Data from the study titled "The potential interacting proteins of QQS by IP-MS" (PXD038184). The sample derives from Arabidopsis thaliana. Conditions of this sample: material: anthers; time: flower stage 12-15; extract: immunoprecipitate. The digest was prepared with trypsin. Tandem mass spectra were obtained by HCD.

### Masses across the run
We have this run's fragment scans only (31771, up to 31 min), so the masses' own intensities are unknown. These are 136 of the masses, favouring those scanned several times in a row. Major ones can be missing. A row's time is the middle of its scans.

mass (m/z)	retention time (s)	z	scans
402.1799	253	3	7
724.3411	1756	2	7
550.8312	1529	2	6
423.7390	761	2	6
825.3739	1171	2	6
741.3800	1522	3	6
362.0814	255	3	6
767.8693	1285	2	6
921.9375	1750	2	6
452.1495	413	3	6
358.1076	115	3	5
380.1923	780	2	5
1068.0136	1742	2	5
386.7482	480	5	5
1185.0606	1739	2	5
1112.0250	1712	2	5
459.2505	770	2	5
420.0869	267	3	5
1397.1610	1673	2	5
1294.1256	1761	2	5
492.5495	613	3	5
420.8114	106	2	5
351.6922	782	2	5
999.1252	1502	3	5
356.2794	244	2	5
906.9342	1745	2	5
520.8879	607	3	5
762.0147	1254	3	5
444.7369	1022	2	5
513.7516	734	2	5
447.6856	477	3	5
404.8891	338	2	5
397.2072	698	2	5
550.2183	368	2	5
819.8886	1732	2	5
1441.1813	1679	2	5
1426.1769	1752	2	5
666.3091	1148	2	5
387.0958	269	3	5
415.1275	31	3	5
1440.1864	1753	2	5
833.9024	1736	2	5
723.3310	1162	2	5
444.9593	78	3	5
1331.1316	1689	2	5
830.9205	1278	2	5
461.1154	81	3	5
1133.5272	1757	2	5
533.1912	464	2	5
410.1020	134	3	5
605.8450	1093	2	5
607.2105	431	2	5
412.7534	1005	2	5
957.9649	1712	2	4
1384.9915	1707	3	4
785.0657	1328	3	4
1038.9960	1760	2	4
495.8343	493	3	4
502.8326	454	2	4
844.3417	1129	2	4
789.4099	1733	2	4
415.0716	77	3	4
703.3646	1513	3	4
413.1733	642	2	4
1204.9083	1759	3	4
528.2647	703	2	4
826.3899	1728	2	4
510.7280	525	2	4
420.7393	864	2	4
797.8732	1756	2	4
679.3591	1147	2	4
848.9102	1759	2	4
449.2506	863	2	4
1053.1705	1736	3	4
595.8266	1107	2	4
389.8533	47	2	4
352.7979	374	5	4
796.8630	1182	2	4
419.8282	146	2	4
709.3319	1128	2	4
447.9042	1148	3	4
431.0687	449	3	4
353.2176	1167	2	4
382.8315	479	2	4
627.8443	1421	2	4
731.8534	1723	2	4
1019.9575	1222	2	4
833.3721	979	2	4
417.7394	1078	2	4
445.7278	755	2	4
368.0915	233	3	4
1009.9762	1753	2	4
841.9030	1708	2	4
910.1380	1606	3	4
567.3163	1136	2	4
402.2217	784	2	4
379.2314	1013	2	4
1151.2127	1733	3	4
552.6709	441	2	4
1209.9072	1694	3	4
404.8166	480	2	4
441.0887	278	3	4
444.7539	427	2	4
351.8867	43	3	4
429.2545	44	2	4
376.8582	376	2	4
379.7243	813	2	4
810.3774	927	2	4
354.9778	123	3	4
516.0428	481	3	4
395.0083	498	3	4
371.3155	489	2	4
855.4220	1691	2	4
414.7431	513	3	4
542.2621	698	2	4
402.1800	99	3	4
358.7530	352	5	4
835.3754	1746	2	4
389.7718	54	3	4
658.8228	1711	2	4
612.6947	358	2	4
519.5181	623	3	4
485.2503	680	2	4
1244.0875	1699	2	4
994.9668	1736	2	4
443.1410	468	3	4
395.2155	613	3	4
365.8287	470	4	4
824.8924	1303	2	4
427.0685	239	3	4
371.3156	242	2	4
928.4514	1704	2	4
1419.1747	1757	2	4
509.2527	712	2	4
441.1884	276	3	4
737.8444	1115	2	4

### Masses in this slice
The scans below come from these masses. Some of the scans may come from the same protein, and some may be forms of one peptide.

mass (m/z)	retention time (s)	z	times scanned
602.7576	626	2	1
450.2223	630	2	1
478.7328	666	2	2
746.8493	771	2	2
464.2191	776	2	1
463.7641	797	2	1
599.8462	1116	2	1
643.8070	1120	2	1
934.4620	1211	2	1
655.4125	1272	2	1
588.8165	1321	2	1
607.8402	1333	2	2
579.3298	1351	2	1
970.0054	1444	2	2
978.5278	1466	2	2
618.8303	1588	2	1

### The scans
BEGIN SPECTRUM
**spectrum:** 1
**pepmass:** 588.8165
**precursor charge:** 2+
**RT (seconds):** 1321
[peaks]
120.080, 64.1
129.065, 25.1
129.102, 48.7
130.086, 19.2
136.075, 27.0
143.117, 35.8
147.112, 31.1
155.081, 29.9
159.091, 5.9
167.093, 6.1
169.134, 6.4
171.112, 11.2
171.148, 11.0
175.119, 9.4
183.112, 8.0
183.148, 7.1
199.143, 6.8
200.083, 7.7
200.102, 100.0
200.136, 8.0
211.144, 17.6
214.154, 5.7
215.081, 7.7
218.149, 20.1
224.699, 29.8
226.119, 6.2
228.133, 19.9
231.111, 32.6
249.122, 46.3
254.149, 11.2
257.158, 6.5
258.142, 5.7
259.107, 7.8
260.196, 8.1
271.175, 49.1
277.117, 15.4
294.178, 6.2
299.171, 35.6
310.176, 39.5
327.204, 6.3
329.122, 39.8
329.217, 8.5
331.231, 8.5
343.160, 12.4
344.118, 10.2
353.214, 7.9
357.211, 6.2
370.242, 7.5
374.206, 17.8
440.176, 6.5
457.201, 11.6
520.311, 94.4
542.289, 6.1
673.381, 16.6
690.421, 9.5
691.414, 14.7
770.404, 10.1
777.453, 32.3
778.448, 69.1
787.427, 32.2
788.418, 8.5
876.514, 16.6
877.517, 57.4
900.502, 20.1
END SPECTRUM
Ion assignments: 120.08 is Imm-F, 129.10 is y1-H2O, 130.09 is y1-NH3, 147.11 is y1, 200.14 is y2-H2O, 218.15 is y2, 249.12 is a2, 259.11 is b2-H2O, 277.12 is b2, 331.23 is y3, 343.16 is internal-GD[+57.0215]L, 344.12 is internal-NGD[+57.0215], 457.20 is internal-LNGD[+57.0215], 673.38 is y6, 770.40 is y7-NH3, 787.43 is y7, 900.50 is y8
Candidate sequences: {"EFLNGD[+57.0215]LIAK": "likely"}
Protein: Photosystem I reaction center subunit III, chloroplastic (PSAF, Q9SHE8), if the peptide is right

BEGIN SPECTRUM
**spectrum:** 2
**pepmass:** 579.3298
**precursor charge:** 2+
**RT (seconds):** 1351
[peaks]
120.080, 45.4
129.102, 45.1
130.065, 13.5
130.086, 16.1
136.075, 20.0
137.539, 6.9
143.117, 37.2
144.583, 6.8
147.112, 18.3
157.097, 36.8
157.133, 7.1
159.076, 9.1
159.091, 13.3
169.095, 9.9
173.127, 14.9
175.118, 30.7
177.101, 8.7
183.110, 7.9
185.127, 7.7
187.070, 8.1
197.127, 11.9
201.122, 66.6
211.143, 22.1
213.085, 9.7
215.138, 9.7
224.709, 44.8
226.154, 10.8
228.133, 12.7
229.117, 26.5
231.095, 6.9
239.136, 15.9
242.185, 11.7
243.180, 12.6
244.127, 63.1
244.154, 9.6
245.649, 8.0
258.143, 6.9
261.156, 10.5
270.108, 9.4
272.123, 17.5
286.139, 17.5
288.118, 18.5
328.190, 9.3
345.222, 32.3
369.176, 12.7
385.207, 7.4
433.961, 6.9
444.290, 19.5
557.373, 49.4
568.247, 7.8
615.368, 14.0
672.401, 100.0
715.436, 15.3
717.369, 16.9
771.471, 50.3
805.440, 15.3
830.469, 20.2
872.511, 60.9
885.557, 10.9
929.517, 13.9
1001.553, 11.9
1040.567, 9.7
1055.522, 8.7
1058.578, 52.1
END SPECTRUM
Ion assignments: 129.10 is a2, 157.10 is b2, 159.08 is internal-GE-CO, 173.13 is internal-TV-CO, 175.12 is y1, 183.11 is internal-TV-H2O, 187.07 is internal-GE, 201.12 is internal-TV, 213.09 is internal-ET-H2O, 229.12 is internal-DL, 231.10 is internal-ET, 258.14 is a3, 270.11 is internal-GET-H2O, 286.14 is b3, 288.12 is internal-GET, 328.19 is y6-NH3²⁺, 345.22 is y3, 369.18 is b4-H2O, 385.21 is internal-DLVG, 444.29 is y4, 557.37 is y5, 672.40 is y6, 771.47 is y7, 872.51 is y8, 1001.55 is y9, 1040.57 is y10-H2O, 1058.58 is y10
Candidate sequences: {"VGETVDLVGLR": "confident"}
Protein: Elongation factor Tu, chloroplastic (TUFA, P17745)

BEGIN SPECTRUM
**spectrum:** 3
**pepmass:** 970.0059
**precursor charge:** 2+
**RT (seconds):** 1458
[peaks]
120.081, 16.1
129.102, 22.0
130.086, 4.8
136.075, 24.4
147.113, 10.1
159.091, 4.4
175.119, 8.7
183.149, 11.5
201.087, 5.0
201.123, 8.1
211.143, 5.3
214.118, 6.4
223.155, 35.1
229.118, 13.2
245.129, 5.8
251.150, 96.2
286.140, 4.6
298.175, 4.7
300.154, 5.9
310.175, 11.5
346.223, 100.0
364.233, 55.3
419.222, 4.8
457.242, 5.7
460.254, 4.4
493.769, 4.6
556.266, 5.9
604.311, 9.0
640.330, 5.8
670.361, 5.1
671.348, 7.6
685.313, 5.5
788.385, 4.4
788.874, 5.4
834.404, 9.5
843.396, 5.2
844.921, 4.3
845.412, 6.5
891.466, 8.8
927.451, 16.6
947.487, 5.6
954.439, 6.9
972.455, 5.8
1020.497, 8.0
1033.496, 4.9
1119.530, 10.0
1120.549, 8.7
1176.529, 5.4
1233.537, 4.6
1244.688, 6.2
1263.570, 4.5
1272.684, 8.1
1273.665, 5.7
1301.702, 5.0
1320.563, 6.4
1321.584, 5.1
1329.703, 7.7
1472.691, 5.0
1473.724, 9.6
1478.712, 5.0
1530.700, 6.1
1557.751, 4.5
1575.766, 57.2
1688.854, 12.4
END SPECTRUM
Ion assignments: 120.08 is Imm-F, 129.10 is y1-H2O, 130.09 is y1-NH3, 136.08 is Imm-Y, 147.11 is y1, 183.15 is internal-IP-CO, 201.12 is internal-TV, 211.14 is internal-IP, 223.16 is a2, 229.12 is internal-VE, 251.15 is b2, 298.18 is internal-IPS, 300.15 is internal-AVE, 310.18 is y2, 346.22 is b3-H2O, 364.23 is b3, 457.24 is y3, 460.25 is b9²⁺, 604.31 is y4, 788.39 is y14²⁺, 844.92 is y15²⁺, 891.47 is y7, 1020.50 is y8, 1478.71 is y13, 1557.75 is y14-H2O, 1575.77 is y14, 1688.85 is y15
Candidate sequences: {"HLIPSSNAVESTVFFYK": "confident"}
Protein: 14-3-3-like protein GF14 epsilon (GRF10, P48347)

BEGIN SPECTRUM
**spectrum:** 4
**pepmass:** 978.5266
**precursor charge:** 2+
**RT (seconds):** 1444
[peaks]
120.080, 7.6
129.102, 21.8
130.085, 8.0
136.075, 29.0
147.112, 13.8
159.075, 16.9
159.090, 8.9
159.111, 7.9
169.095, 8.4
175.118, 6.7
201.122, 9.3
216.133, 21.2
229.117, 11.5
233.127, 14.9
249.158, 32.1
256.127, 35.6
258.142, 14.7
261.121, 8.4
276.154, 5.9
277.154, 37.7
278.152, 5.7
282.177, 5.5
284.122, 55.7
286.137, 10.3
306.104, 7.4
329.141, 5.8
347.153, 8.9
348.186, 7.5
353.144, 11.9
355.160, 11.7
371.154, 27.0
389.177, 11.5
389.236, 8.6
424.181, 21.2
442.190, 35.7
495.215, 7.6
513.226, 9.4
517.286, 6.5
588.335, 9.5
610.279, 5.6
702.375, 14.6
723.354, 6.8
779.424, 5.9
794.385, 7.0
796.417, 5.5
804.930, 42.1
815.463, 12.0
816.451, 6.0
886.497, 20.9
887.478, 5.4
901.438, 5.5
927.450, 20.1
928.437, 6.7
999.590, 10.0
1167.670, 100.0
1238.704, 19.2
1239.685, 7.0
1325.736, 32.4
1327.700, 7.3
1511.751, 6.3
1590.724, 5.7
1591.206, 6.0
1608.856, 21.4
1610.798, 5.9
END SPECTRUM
Ion assignments: 129.10 is y1-H2O, 130.09 is y1-NH3, 136.08 is Imm-Y, 147.11 is y1, 159.08 is internal-SA, 169.10 is internal-AP, 249.16 is a2, 256.13 is internal-SAP, 258.14 is y2-H2O, 276.15 is y2, 277.15 is b2, 284.12 is internal-PE[+57.0215], 353.14 is internal-PE[+57.0215]S-H2O, 355.16 is internal-APE[+57.0215], 371.15 is internal-PE[+57.0215]S, 389.24 is y3, 442.19 is internal-APE[+57.0215]S, 588.34 is y5, 610.28 is internal-PE[+57.0215]SAPA, 702.38 is y6, 796.42 is y15-NH3²⁺, 804.93 is y15²⁺, 815.46 is y7, 886.50 is y8, 1167.67 is y11, 1238.70 is y12, 1325.74 is y13, 1608.86 is y15
Candidate sequences: {"LYAPE[+57.0215]SAPALALNAQIEK": "likely"}
Protein: Photosystem I reaction center subunit III, chloroplastic (PSAF, Q9SHE8), if the peptide is right

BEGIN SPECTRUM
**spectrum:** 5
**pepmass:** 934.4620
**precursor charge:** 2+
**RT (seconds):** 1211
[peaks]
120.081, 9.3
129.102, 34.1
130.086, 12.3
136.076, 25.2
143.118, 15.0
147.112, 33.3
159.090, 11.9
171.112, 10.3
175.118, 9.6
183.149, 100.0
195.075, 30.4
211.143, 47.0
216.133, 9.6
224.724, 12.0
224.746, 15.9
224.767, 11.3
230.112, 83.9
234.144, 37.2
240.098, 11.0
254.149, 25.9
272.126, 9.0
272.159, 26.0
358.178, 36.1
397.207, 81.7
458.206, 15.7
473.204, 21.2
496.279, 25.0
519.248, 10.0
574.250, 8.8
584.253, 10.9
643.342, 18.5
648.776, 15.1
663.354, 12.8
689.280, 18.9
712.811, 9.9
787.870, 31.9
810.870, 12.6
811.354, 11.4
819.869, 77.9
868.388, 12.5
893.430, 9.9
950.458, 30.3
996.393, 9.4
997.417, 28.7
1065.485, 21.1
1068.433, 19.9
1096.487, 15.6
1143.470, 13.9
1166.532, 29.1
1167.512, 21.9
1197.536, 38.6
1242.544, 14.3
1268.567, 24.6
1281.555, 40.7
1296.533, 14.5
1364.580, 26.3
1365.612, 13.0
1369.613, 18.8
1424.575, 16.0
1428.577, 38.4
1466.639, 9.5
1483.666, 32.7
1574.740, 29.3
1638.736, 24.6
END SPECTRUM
Ion assignments: 136.08 is Imm-Y, 143.12 is a2, 171.11 is b2, 175.12 is y1, 254.15 is b3-H2O, 272.16 is b3, 519.25 is y4, 811.35 is y6, 997.42 is y7, 1096.49 is y8, 1197.54 is y9, 1268.57 is y10, 1369.61 is y11, 1466.64 is y12-NH3, 1483.67 is y12
Candidate sequences: {"GITINTATVE[+57.0215]YETENR": "unlikely", "GITINTATVEYE[+57.0215]TENR": "unlikely"}
Protein: Elongation factor Tu, chloroplastic (TUFA, P17745), if the peptide is right

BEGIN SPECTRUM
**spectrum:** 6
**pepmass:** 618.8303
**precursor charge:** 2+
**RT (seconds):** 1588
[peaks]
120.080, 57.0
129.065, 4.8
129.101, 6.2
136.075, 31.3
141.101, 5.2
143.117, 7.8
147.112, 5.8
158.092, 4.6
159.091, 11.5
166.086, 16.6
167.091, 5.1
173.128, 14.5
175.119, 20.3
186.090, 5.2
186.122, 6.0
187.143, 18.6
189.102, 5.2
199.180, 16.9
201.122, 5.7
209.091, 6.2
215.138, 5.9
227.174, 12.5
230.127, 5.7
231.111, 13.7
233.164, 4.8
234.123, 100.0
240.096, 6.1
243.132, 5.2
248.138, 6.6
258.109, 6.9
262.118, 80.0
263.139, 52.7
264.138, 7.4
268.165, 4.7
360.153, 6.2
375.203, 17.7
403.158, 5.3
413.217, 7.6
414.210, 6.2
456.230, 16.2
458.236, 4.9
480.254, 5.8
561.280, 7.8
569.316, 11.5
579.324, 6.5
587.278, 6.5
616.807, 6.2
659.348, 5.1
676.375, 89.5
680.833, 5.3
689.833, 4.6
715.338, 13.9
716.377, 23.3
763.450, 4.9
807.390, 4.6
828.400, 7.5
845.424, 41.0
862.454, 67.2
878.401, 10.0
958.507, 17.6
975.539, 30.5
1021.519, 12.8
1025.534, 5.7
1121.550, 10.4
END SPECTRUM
Ion assignments: 120.08 is Imm-F, 136.08 is Imm-Y, 158.09 is y1-NH3, 159.09 is Imm-W, 175.12 is y1, 234.12 is a2, 262.12 is b2, 268.17 is internal-PVA, 375.20 is b3, 480.25 is y4, 561.28 is b4, 579.32 is y5, 659.35 is y6-NH3, 676.38 is y6, 845.42 is y7-NH3, 862.45 is y7, 958.51 is y8-NH3, 975.54 is y8
Candidate sequences: {"[+57.0215]-GFIWPVAAYR": "likely"}
Protein: Photosystem I reaction center subunit III, chloroplastic (PSAF, Q9SHE8), if the peptide is right

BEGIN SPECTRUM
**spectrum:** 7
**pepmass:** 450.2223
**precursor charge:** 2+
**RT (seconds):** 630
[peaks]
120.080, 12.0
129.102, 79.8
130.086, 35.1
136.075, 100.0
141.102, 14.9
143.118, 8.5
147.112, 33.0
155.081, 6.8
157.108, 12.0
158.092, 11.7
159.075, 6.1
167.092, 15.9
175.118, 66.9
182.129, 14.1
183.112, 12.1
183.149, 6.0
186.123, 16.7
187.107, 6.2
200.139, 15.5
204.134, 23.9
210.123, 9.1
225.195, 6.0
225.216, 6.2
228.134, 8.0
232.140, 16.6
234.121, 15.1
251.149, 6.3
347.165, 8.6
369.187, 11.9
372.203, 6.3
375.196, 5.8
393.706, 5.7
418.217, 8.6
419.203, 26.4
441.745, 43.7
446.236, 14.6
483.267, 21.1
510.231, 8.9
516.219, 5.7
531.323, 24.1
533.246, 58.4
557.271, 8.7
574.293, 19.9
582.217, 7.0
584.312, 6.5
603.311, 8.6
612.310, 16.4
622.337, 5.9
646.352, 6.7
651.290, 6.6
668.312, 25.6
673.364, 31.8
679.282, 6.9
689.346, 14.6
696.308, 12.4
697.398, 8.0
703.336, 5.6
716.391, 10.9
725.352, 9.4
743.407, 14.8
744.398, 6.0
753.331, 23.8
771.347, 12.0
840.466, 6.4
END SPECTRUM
Ion assignments: 120.08 is Imm-F, 129.10 is y1-H2O, 130.09 is y1-NH3, 136.08 is Imm-Y, 147.11 is y1, 186.12 is y2-H2O, 187.11 is y2-NH3, 204.13 is y2, 419.20 is b3, 516.22 is b4-NH3, 533.25 is b4, 668.31 is a5, 679.28 is b5-NH3, 696.31 is b5, 753.33 is b6
Candidate sequences: {"RFDNYGK": "probable"}
Protein: Photosystem I reaction center subunit III, chloroplastic (PSAF, Q9SHE8)

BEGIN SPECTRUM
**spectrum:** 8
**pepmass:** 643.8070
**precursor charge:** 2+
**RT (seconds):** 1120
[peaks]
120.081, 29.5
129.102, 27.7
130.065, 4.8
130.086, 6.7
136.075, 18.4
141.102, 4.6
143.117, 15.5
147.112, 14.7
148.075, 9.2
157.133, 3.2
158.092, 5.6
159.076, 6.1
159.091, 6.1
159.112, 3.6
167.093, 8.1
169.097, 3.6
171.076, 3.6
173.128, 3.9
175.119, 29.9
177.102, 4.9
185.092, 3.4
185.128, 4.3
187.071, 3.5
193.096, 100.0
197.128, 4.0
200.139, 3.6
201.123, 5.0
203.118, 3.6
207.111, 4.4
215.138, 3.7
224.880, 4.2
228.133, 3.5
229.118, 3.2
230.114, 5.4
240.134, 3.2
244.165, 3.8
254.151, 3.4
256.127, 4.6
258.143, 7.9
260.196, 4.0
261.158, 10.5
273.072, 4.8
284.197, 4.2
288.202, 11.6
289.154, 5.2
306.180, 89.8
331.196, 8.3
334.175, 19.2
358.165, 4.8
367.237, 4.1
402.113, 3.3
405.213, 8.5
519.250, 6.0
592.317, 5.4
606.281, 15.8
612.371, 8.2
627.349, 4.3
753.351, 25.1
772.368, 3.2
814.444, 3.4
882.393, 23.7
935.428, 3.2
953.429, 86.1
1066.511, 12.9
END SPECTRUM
Ion assignments: 120.08 is Imm-F, 136.08 is Imm-Y, 157.13 is internal-LA-CO, 158.09 is y1-NH3, 175.12 is y1, 185.13 is internal-LA, 193.10 is a1, 306.18 is a2, 334.18 is b2, 405.21 is b3, 519.25 is y5, 606.28 is y6, 753.35 is y7, 882.39 is y8, 935.43 is y9-H2O, 953.43 is y9, 1066.51 is y10
Candidate sequences: {"[+57.0215]-YLAEFSSGAER": "likely"}
Protein: 14-3-3-like protein GF14 epsilon (GRF10, P48347), if the peptide is right

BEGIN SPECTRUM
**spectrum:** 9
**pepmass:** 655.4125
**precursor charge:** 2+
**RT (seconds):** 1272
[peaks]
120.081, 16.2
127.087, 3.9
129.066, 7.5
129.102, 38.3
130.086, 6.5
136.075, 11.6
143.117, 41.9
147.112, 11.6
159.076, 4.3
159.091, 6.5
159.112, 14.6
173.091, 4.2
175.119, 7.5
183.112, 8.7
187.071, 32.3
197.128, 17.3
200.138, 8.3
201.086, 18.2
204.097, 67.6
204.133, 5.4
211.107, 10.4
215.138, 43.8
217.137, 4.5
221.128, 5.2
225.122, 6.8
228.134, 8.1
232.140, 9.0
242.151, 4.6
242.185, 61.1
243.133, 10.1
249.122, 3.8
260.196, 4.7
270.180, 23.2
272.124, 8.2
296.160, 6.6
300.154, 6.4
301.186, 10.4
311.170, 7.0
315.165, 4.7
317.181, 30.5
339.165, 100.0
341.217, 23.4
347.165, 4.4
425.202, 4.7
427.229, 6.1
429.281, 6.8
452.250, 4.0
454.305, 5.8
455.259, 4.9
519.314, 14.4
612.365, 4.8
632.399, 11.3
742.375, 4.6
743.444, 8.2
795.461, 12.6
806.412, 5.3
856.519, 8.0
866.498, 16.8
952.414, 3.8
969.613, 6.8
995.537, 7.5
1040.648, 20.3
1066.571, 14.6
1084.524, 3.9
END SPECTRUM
Ion assignments: 129.10 is y1-H2O, 130.09 is y1-NH3, 143.12 is a1, 147.11 is y1, 204.13 is y2, 242.19 is a2, 270.18 is b2, 301.19 is y3, 315.17 is internal-TNV, 341.22 is b3, 429.28 is y4, 454.31 is b4, 743.44 is y7, 856.52 is y8, 969.61 is y9, 1040.65 is y10
Candidate sequences: {"[+57.0215]-LVALITNVKPGK": "possible"}
Protein: Nucleic acid-binding, OB-fold-like protein (At2g40660, Q93VB0), if the peptide is right

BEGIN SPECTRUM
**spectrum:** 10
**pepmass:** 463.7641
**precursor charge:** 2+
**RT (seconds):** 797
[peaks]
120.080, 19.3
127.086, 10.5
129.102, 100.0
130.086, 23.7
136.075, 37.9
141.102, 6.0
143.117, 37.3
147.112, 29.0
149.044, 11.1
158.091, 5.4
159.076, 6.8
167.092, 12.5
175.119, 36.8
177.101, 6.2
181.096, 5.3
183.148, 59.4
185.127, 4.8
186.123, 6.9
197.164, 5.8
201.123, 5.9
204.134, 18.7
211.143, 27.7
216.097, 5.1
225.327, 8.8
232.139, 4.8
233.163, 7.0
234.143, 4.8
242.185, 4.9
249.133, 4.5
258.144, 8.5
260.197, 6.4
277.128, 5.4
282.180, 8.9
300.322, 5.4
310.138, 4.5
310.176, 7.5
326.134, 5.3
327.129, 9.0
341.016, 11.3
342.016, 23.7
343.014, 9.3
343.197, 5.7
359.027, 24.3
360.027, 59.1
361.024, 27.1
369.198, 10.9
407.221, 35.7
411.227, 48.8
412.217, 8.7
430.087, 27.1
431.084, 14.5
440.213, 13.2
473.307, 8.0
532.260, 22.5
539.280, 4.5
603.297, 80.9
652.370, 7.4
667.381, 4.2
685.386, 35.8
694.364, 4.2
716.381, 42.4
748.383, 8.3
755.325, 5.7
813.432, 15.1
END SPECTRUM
Ion assignments: 136.08 is Imm-Y, 158.09 is y1-NH3, 175.12 is y1, 183.15 is a2, 211.14 is b2, 232.14 is y2, 282.18 is internal-PIA, 369.20 is y3, 407.22 is y7²⁺, 532.26 is y4, 603.30 is y5, 716.38 is y6, 813.43 is y7
Candidate sequences: {"LPIAYHGR": "confident"}
Protein: Fumarylacetoacetase (FAH, Q8RW90)

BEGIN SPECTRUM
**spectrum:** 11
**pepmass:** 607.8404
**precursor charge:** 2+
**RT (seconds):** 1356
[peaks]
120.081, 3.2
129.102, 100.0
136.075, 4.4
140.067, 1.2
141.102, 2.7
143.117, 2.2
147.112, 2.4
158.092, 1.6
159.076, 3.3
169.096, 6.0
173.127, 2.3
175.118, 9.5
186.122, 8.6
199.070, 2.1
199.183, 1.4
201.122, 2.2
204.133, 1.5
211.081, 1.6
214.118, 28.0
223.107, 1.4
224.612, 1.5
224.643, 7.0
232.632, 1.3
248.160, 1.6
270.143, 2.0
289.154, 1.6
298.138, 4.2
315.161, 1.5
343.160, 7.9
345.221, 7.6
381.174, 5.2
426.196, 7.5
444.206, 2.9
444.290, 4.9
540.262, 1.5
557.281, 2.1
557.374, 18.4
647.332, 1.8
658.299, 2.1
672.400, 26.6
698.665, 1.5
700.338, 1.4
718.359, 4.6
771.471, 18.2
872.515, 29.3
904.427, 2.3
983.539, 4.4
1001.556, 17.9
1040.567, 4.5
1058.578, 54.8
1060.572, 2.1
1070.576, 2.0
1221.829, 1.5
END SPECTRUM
Compared with scan 2, this peptide measures about 57.02 Da heavier. Recurring here: that scan's y3, y4, y5, y6, y7, y8, y9 and y10. Shifted by that mass: scan 2's b2 to 214.12, b3 to 343.16.
Ion assignments: 129.10 is a1, 158.09 is y1-NH3, 173.13 is internal-TV-CO, 175.12 is y1, 186.12 is a2, 201.12 is internal-TV, 214.12 is b2, 315.16 is a3, 343.16 is b3, 345.22 is y3, 426.20 is b4-H2O, 444.21 is b4, 444.29 is y4, 557.37 is y5, 658.30 is b6, 672.40 is y6, 771.47 is y7, 872.52 is y8, 983.54 is y9-H2O, 1001.56 is y9, 1058.58 is y10
Candidate sequences: {"[+57.0215]-VGETVDLVGLR": "likely"}
Protein: Elongation factor Tu, chloroplastic (TUFA, P17745), if the peptide is right

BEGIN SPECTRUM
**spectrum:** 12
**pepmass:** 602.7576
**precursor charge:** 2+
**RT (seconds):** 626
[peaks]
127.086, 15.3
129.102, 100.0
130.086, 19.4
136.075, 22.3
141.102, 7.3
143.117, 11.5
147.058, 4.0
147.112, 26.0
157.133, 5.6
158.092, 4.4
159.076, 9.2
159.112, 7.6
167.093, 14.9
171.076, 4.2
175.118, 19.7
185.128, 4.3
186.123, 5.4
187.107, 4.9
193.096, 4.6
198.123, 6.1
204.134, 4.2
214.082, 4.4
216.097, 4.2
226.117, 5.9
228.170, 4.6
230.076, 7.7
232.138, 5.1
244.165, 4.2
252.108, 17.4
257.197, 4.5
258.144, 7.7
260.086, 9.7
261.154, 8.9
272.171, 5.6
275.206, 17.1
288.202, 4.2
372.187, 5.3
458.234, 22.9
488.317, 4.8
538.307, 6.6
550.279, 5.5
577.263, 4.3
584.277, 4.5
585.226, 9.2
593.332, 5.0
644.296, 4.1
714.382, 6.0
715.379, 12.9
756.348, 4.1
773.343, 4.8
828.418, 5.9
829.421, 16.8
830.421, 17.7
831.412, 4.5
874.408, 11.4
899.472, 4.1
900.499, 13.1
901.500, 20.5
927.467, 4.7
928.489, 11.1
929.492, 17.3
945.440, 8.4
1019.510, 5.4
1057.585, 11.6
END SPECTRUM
Ion assignments: 158.09 is y1-NH3, 175.12 is y1, 232.14 is y2, 260.09 is b2, 458.23 is y4, 644.30 is y6, 773.34 is y7
Candidate sequences: {"[+57.0215]-SDATEADPEGR": "unlikely", "SD[+57.0215]ATEADPEGR": "unlikely"}
Protein: Thylakoid lumenal 29 kDa protein, chloroplastic (TL29, P82281), if the peptide is right

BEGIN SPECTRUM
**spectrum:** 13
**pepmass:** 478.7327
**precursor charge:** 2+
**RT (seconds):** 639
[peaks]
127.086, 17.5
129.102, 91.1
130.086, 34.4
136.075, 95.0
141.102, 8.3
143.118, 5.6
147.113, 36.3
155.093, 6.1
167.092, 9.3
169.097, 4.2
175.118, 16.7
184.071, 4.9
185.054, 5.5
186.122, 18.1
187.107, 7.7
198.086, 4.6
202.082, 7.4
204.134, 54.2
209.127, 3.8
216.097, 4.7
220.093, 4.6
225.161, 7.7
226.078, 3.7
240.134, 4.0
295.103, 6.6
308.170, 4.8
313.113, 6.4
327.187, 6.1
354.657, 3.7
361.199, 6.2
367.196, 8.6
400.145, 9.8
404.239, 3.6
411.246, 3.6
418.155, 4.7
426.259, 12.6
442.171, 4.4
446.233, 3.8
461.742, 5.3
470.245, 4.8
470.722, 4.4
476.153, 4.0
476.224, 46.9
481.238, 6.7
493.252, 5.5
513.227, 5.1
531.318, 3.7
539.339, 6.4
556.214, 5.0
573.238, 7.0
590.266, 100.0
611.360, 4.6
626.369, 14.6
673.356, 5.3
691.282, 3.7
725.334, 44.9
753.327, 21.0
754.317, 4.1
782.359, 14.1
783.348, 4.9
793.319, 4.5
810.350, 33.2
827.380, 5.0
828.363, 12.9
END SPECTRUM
Against scan 7, the neutral mass is about 57.02 Da heavier. The peaks in common include scan 7's y1 and y2. Shifted by that mass: scan 7's b3 to 476.22, b4 to 590.27, b5 to 753.33, b6 to 810.35.
Ion assignments: 129.10 is y1-H2O, 130.09 is y1-NH3, 136.08 is Imm-Y, 147.11 is y1, 186.12 is y2-H2O, 187.11 is y2-NH3, 204.13 is y2, 361.20 is b2, 367.20 is y3, 476.22 is b3, 481.24 is y4, 573.24 is b4-NH3, 590.27 is b4, 725.33 is a5, 753.33 is b5, 782.36 is a6, 793.32 is b6-NH3, 810.35 is b6
Candidate sequences: {"[+57.0215]-RFDNYGK": "likely"}
Protein: Photosystem I reaction center subunit III, chloroplastic (PSAF, Q9SHE8), if the peptide is right

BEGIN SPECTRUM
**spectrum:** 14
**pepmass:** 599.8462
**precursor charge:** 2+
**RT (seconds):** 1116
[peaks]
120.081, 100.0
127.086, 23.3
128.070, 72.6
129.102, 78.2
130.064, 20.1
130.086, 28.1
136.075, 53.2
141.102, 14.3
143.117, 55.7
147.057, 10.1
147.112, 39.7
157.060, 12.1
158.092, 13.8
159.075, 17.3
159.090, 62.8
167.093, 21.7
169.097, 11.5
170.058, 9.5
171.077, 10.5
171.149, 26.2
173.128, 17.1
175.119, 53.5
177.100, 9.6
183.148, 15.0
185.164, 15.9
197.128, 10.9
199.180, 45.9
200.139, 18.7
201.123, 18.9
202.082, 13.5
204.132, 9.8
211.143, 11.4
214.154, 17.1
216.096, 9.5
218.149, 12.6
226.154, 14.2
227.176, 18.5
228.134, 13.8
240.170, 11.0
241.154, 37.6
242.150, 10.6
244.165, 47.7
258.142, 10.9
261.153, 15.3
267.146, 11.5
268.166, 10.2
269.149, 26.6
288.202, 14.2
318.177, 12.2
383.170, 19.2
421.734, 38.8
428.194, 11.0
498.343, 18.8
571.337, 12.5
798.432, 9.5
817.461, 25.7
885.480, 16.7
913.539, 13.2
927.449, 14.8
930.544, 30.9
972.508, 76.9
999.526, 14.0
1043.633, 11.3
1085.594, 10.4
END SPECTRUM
Ion assignments: 158.09 is y1-NH3, 175.12 is y1, 199.18 is a2, 227.18 is b2, 288.20 is y2, 498.34 is y4, 885.48 is y7, 972.51 is y8, 1085.59 is y9
Candidate sequences: {"ILSSNE[+57.0215]PILR": "likely"}
Protein: Fumarylacetoacetase (FAH, Q8RW90), if the peptide is right

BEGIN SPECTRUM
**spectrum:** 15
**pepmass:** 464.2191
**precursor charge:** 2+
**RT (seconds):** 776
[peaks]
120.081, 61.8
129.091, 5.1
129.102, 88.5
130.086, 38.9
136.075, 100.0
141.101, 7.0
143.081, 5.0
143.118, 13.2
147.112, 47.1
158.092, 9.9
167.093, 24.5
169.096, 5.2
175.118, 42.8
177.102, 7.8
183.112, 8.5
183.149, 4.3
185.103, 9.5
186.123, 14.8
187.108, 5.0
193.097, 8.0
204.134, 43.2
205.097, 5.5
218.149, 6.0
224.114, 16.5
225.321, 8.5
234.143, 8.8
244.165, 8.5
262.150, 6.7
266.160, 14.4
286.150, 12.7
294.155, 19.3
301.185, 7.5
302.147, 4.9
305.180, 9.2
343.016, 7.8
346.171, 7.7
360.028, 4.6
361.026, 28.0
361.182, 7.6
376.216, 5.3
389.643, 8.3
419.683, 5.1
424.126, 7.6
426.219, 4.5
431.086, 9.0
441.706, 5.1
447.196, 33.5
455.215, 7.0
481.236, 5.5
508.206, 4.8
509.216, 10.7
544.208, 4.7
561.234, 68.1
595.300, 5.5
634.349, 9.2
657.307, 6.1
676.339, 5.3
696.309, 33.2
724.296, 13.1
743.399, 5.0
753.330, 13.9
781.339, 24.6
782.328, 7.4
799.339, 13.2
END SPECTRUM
Against scan 7, the neutral mass is about 27.99 Da heavier. The peaks in common include scan 7's y1 and y2. Moved by the same mass: scan 7's b3 to 447.20, b4 to 561.23, b5 to 724.30, b6 to 781.34.
Ion assignments: 120.08 is Imm-F, 129.10 is y1-H2O, 130.09 is y1-NH3, 136.08 is Imm-Y, 147.11 is y1, 185.10 is b1, 186.12 is y2-H2O, 187.11 is y2-NH3, 204.13 is y2, 447.20 is b3, 455.22 is precursor-H2O²⁺, 481.24 is y4, 544.21 is b4-NH3, 561.23 is b4, 696.31 is a5, 724.30 is b5, 753.33 is a6, 781.34 is b6
Candidate sequences: {"[+27.9949]-RFDNYGK": "probable"}
Protein: Photosystem I reaction center subunit III, chloroplastic (PSAF, Q9SHE8)

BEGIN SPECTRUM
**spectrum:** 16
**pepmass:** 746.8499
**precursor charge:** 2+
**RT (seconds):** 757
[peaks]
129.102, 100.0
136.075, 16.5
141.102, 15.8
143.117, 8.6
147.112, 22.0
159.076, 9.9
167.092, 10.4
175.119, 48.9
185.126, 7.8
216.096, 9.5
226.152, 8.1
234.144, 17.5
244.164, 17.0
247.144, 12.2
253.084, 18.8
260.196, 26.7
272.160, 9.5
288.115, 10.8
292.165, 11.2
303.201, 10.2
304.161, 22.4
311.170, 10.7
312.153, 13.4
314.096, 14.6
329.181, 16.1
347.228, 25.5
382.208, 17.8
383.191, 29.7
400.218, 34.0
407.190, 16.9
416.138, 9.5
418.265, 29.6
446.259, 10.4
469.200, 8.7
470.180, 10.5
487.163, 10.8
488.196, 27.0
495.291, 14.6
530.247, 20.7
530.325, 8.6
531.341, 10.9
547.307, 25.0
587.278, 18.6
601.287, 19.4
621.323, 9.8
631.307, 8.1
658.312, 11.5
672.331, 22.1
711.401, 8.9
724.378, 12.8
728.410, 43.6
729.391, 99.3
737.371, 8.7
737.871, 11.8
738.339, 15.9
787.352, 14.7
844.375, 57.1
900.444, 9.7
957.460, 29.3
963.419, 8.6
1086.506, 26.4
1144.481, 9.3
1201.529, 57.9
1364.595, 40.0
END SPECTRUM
Ion assignments: 136.08 is Imm-Y, 175.12 is y1, 292.17 is b2, 304.16 is y2, 407.19 is b3, 530.25 is y4, 601.29 is y5, 631.31 is b5-H2O, 672.33 is y6, 738.34 is precursor-NH3²⁺, 844.38 is y7, 957.46 is y8, 1086.51 is y9, 1201.53 is y10, 1364.60 is y11
Candidate sequences: {"KYDEID[+57.0215]AAPEER": "likely", "KYDEIDAAPE[+57.0215]ER": "unlikely"}
Protein: Elongation factor Tu, chloroplastic (TUFA, P17745), if the peptide is right

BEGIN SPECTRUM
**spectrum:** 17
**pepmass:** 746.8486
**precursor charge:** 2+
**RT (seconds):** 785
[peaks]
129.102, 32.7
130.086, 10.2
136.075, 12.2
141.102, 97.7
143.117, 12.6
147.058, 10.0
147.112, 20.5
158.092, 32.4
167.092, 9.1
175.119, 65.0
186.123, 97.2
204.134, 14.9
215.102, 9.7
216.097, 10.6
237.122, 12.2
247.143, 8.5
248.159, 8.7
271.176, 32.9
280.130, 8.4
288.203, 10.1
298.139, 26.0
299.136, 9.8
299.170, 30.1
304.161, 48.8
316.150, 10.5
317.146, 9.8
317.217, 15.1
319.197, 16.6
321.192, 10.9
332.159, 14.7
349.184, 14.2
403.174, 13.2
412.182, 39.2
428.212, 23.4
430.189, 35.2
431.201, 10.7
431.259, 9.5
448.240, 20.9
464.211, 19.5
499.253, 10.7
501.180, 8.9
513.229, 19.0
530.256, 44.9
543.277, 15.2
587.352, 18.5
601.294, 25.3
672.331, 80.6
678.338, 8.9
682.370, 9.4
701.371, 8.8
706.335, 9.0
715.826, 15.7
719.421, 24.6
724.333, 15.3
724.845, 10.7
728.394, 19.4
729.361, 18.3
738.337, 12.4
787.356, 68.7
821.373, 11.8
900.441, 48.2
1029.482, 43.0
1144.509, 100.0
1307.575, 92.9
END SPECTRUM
Ion assignments: 136.08 is Imm-Y, 158.09 is y1-NH3, 175.12 is y1, 186.12 is b1, 280.13 is internal-APE-H2O, 298.14 is internal-APE, 304.16 is y2, 321.19 is a2, 332.16 is b2-NH3, 349.18 is b2, 464.21 is b3, 513.23 is y4-NH3, 530.26 is y4, 601.29 is y5, 672.33 is y6, 706.34 is b5, 738.34 is precursor-NH3²⁺, 787.36 is y7, 821.37 is b6, 900.44 is y8, 1029.48 is y9, 1144.51 is y10, 1307.58 is y11
Candidate sequences: {"[+57.0215]-KYDEIDAAPEER": "probable"}
Protein: Elongation factor Tu, chloroplastic (TUFA, P17745)

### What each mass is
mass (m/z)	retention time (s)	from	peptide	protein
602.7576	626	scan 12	[+57.0215]-SDATEADPEGR (only a guess)	TL29, if the peptide is right
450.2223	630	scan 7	RFDNYGK	PSAF
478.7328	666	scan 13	[+57.0215]-RFDNYGK (uncertain)	PSAF, if the peptide is right
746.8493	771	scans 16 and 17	[+57.0215]-KYDEIDAAPEER	TUFA
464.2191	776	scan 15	[+27.9949]-RFDNYGK	PSAF
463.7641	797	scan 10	LPIAYHGR	FAH
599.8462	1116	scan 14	ILSSNE[+57.0215]PILR (uncertain)	FAH, if the peptide is right
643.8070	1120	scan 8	[+57.0215]-YLAEFSSGAER (uncertain)	GRF10, if the peptide is right
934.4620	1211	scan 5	GITINTATVE[+57.0215]YETENR (only a guess)	TUFA, if the peptide is right
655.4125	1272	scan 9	[+57.0215]-LVALITNVKPGK (uncertain)	Nucleic acid-binding, OB-fold-like protein (Q93VB0), if the peptide is right
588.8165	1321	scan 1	EFLNGD[+57.0215]LIAK (uncertain)	PSAF, if the peptide is right
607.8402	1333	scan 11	[+57.0215]-VGETVDLVGLR (uncertain)	TUFA, if the peptide is right
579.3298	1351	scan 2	VGETVDLVGLR	TUFA
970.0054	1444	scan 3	HLIPSSNAVESTVFFYK	GRF10
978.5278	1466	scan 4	LYAPE[+57.0215]SAPALALNAQIEK (uncertain)	PSAF, if the peptide is right
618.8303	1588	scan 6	[+57.0215]-GFIWPVAAYR (uncertain)	PSAF, if the peptide is right

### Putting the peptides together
- Scans 2 and 17: 2 peptides of Elongation factor Tu, chloroplastic (TUFA, P17745). These scans cover residues 113-124 and 316-326 of its 476 residues. Scans 5, 11 and 16 may belong here too.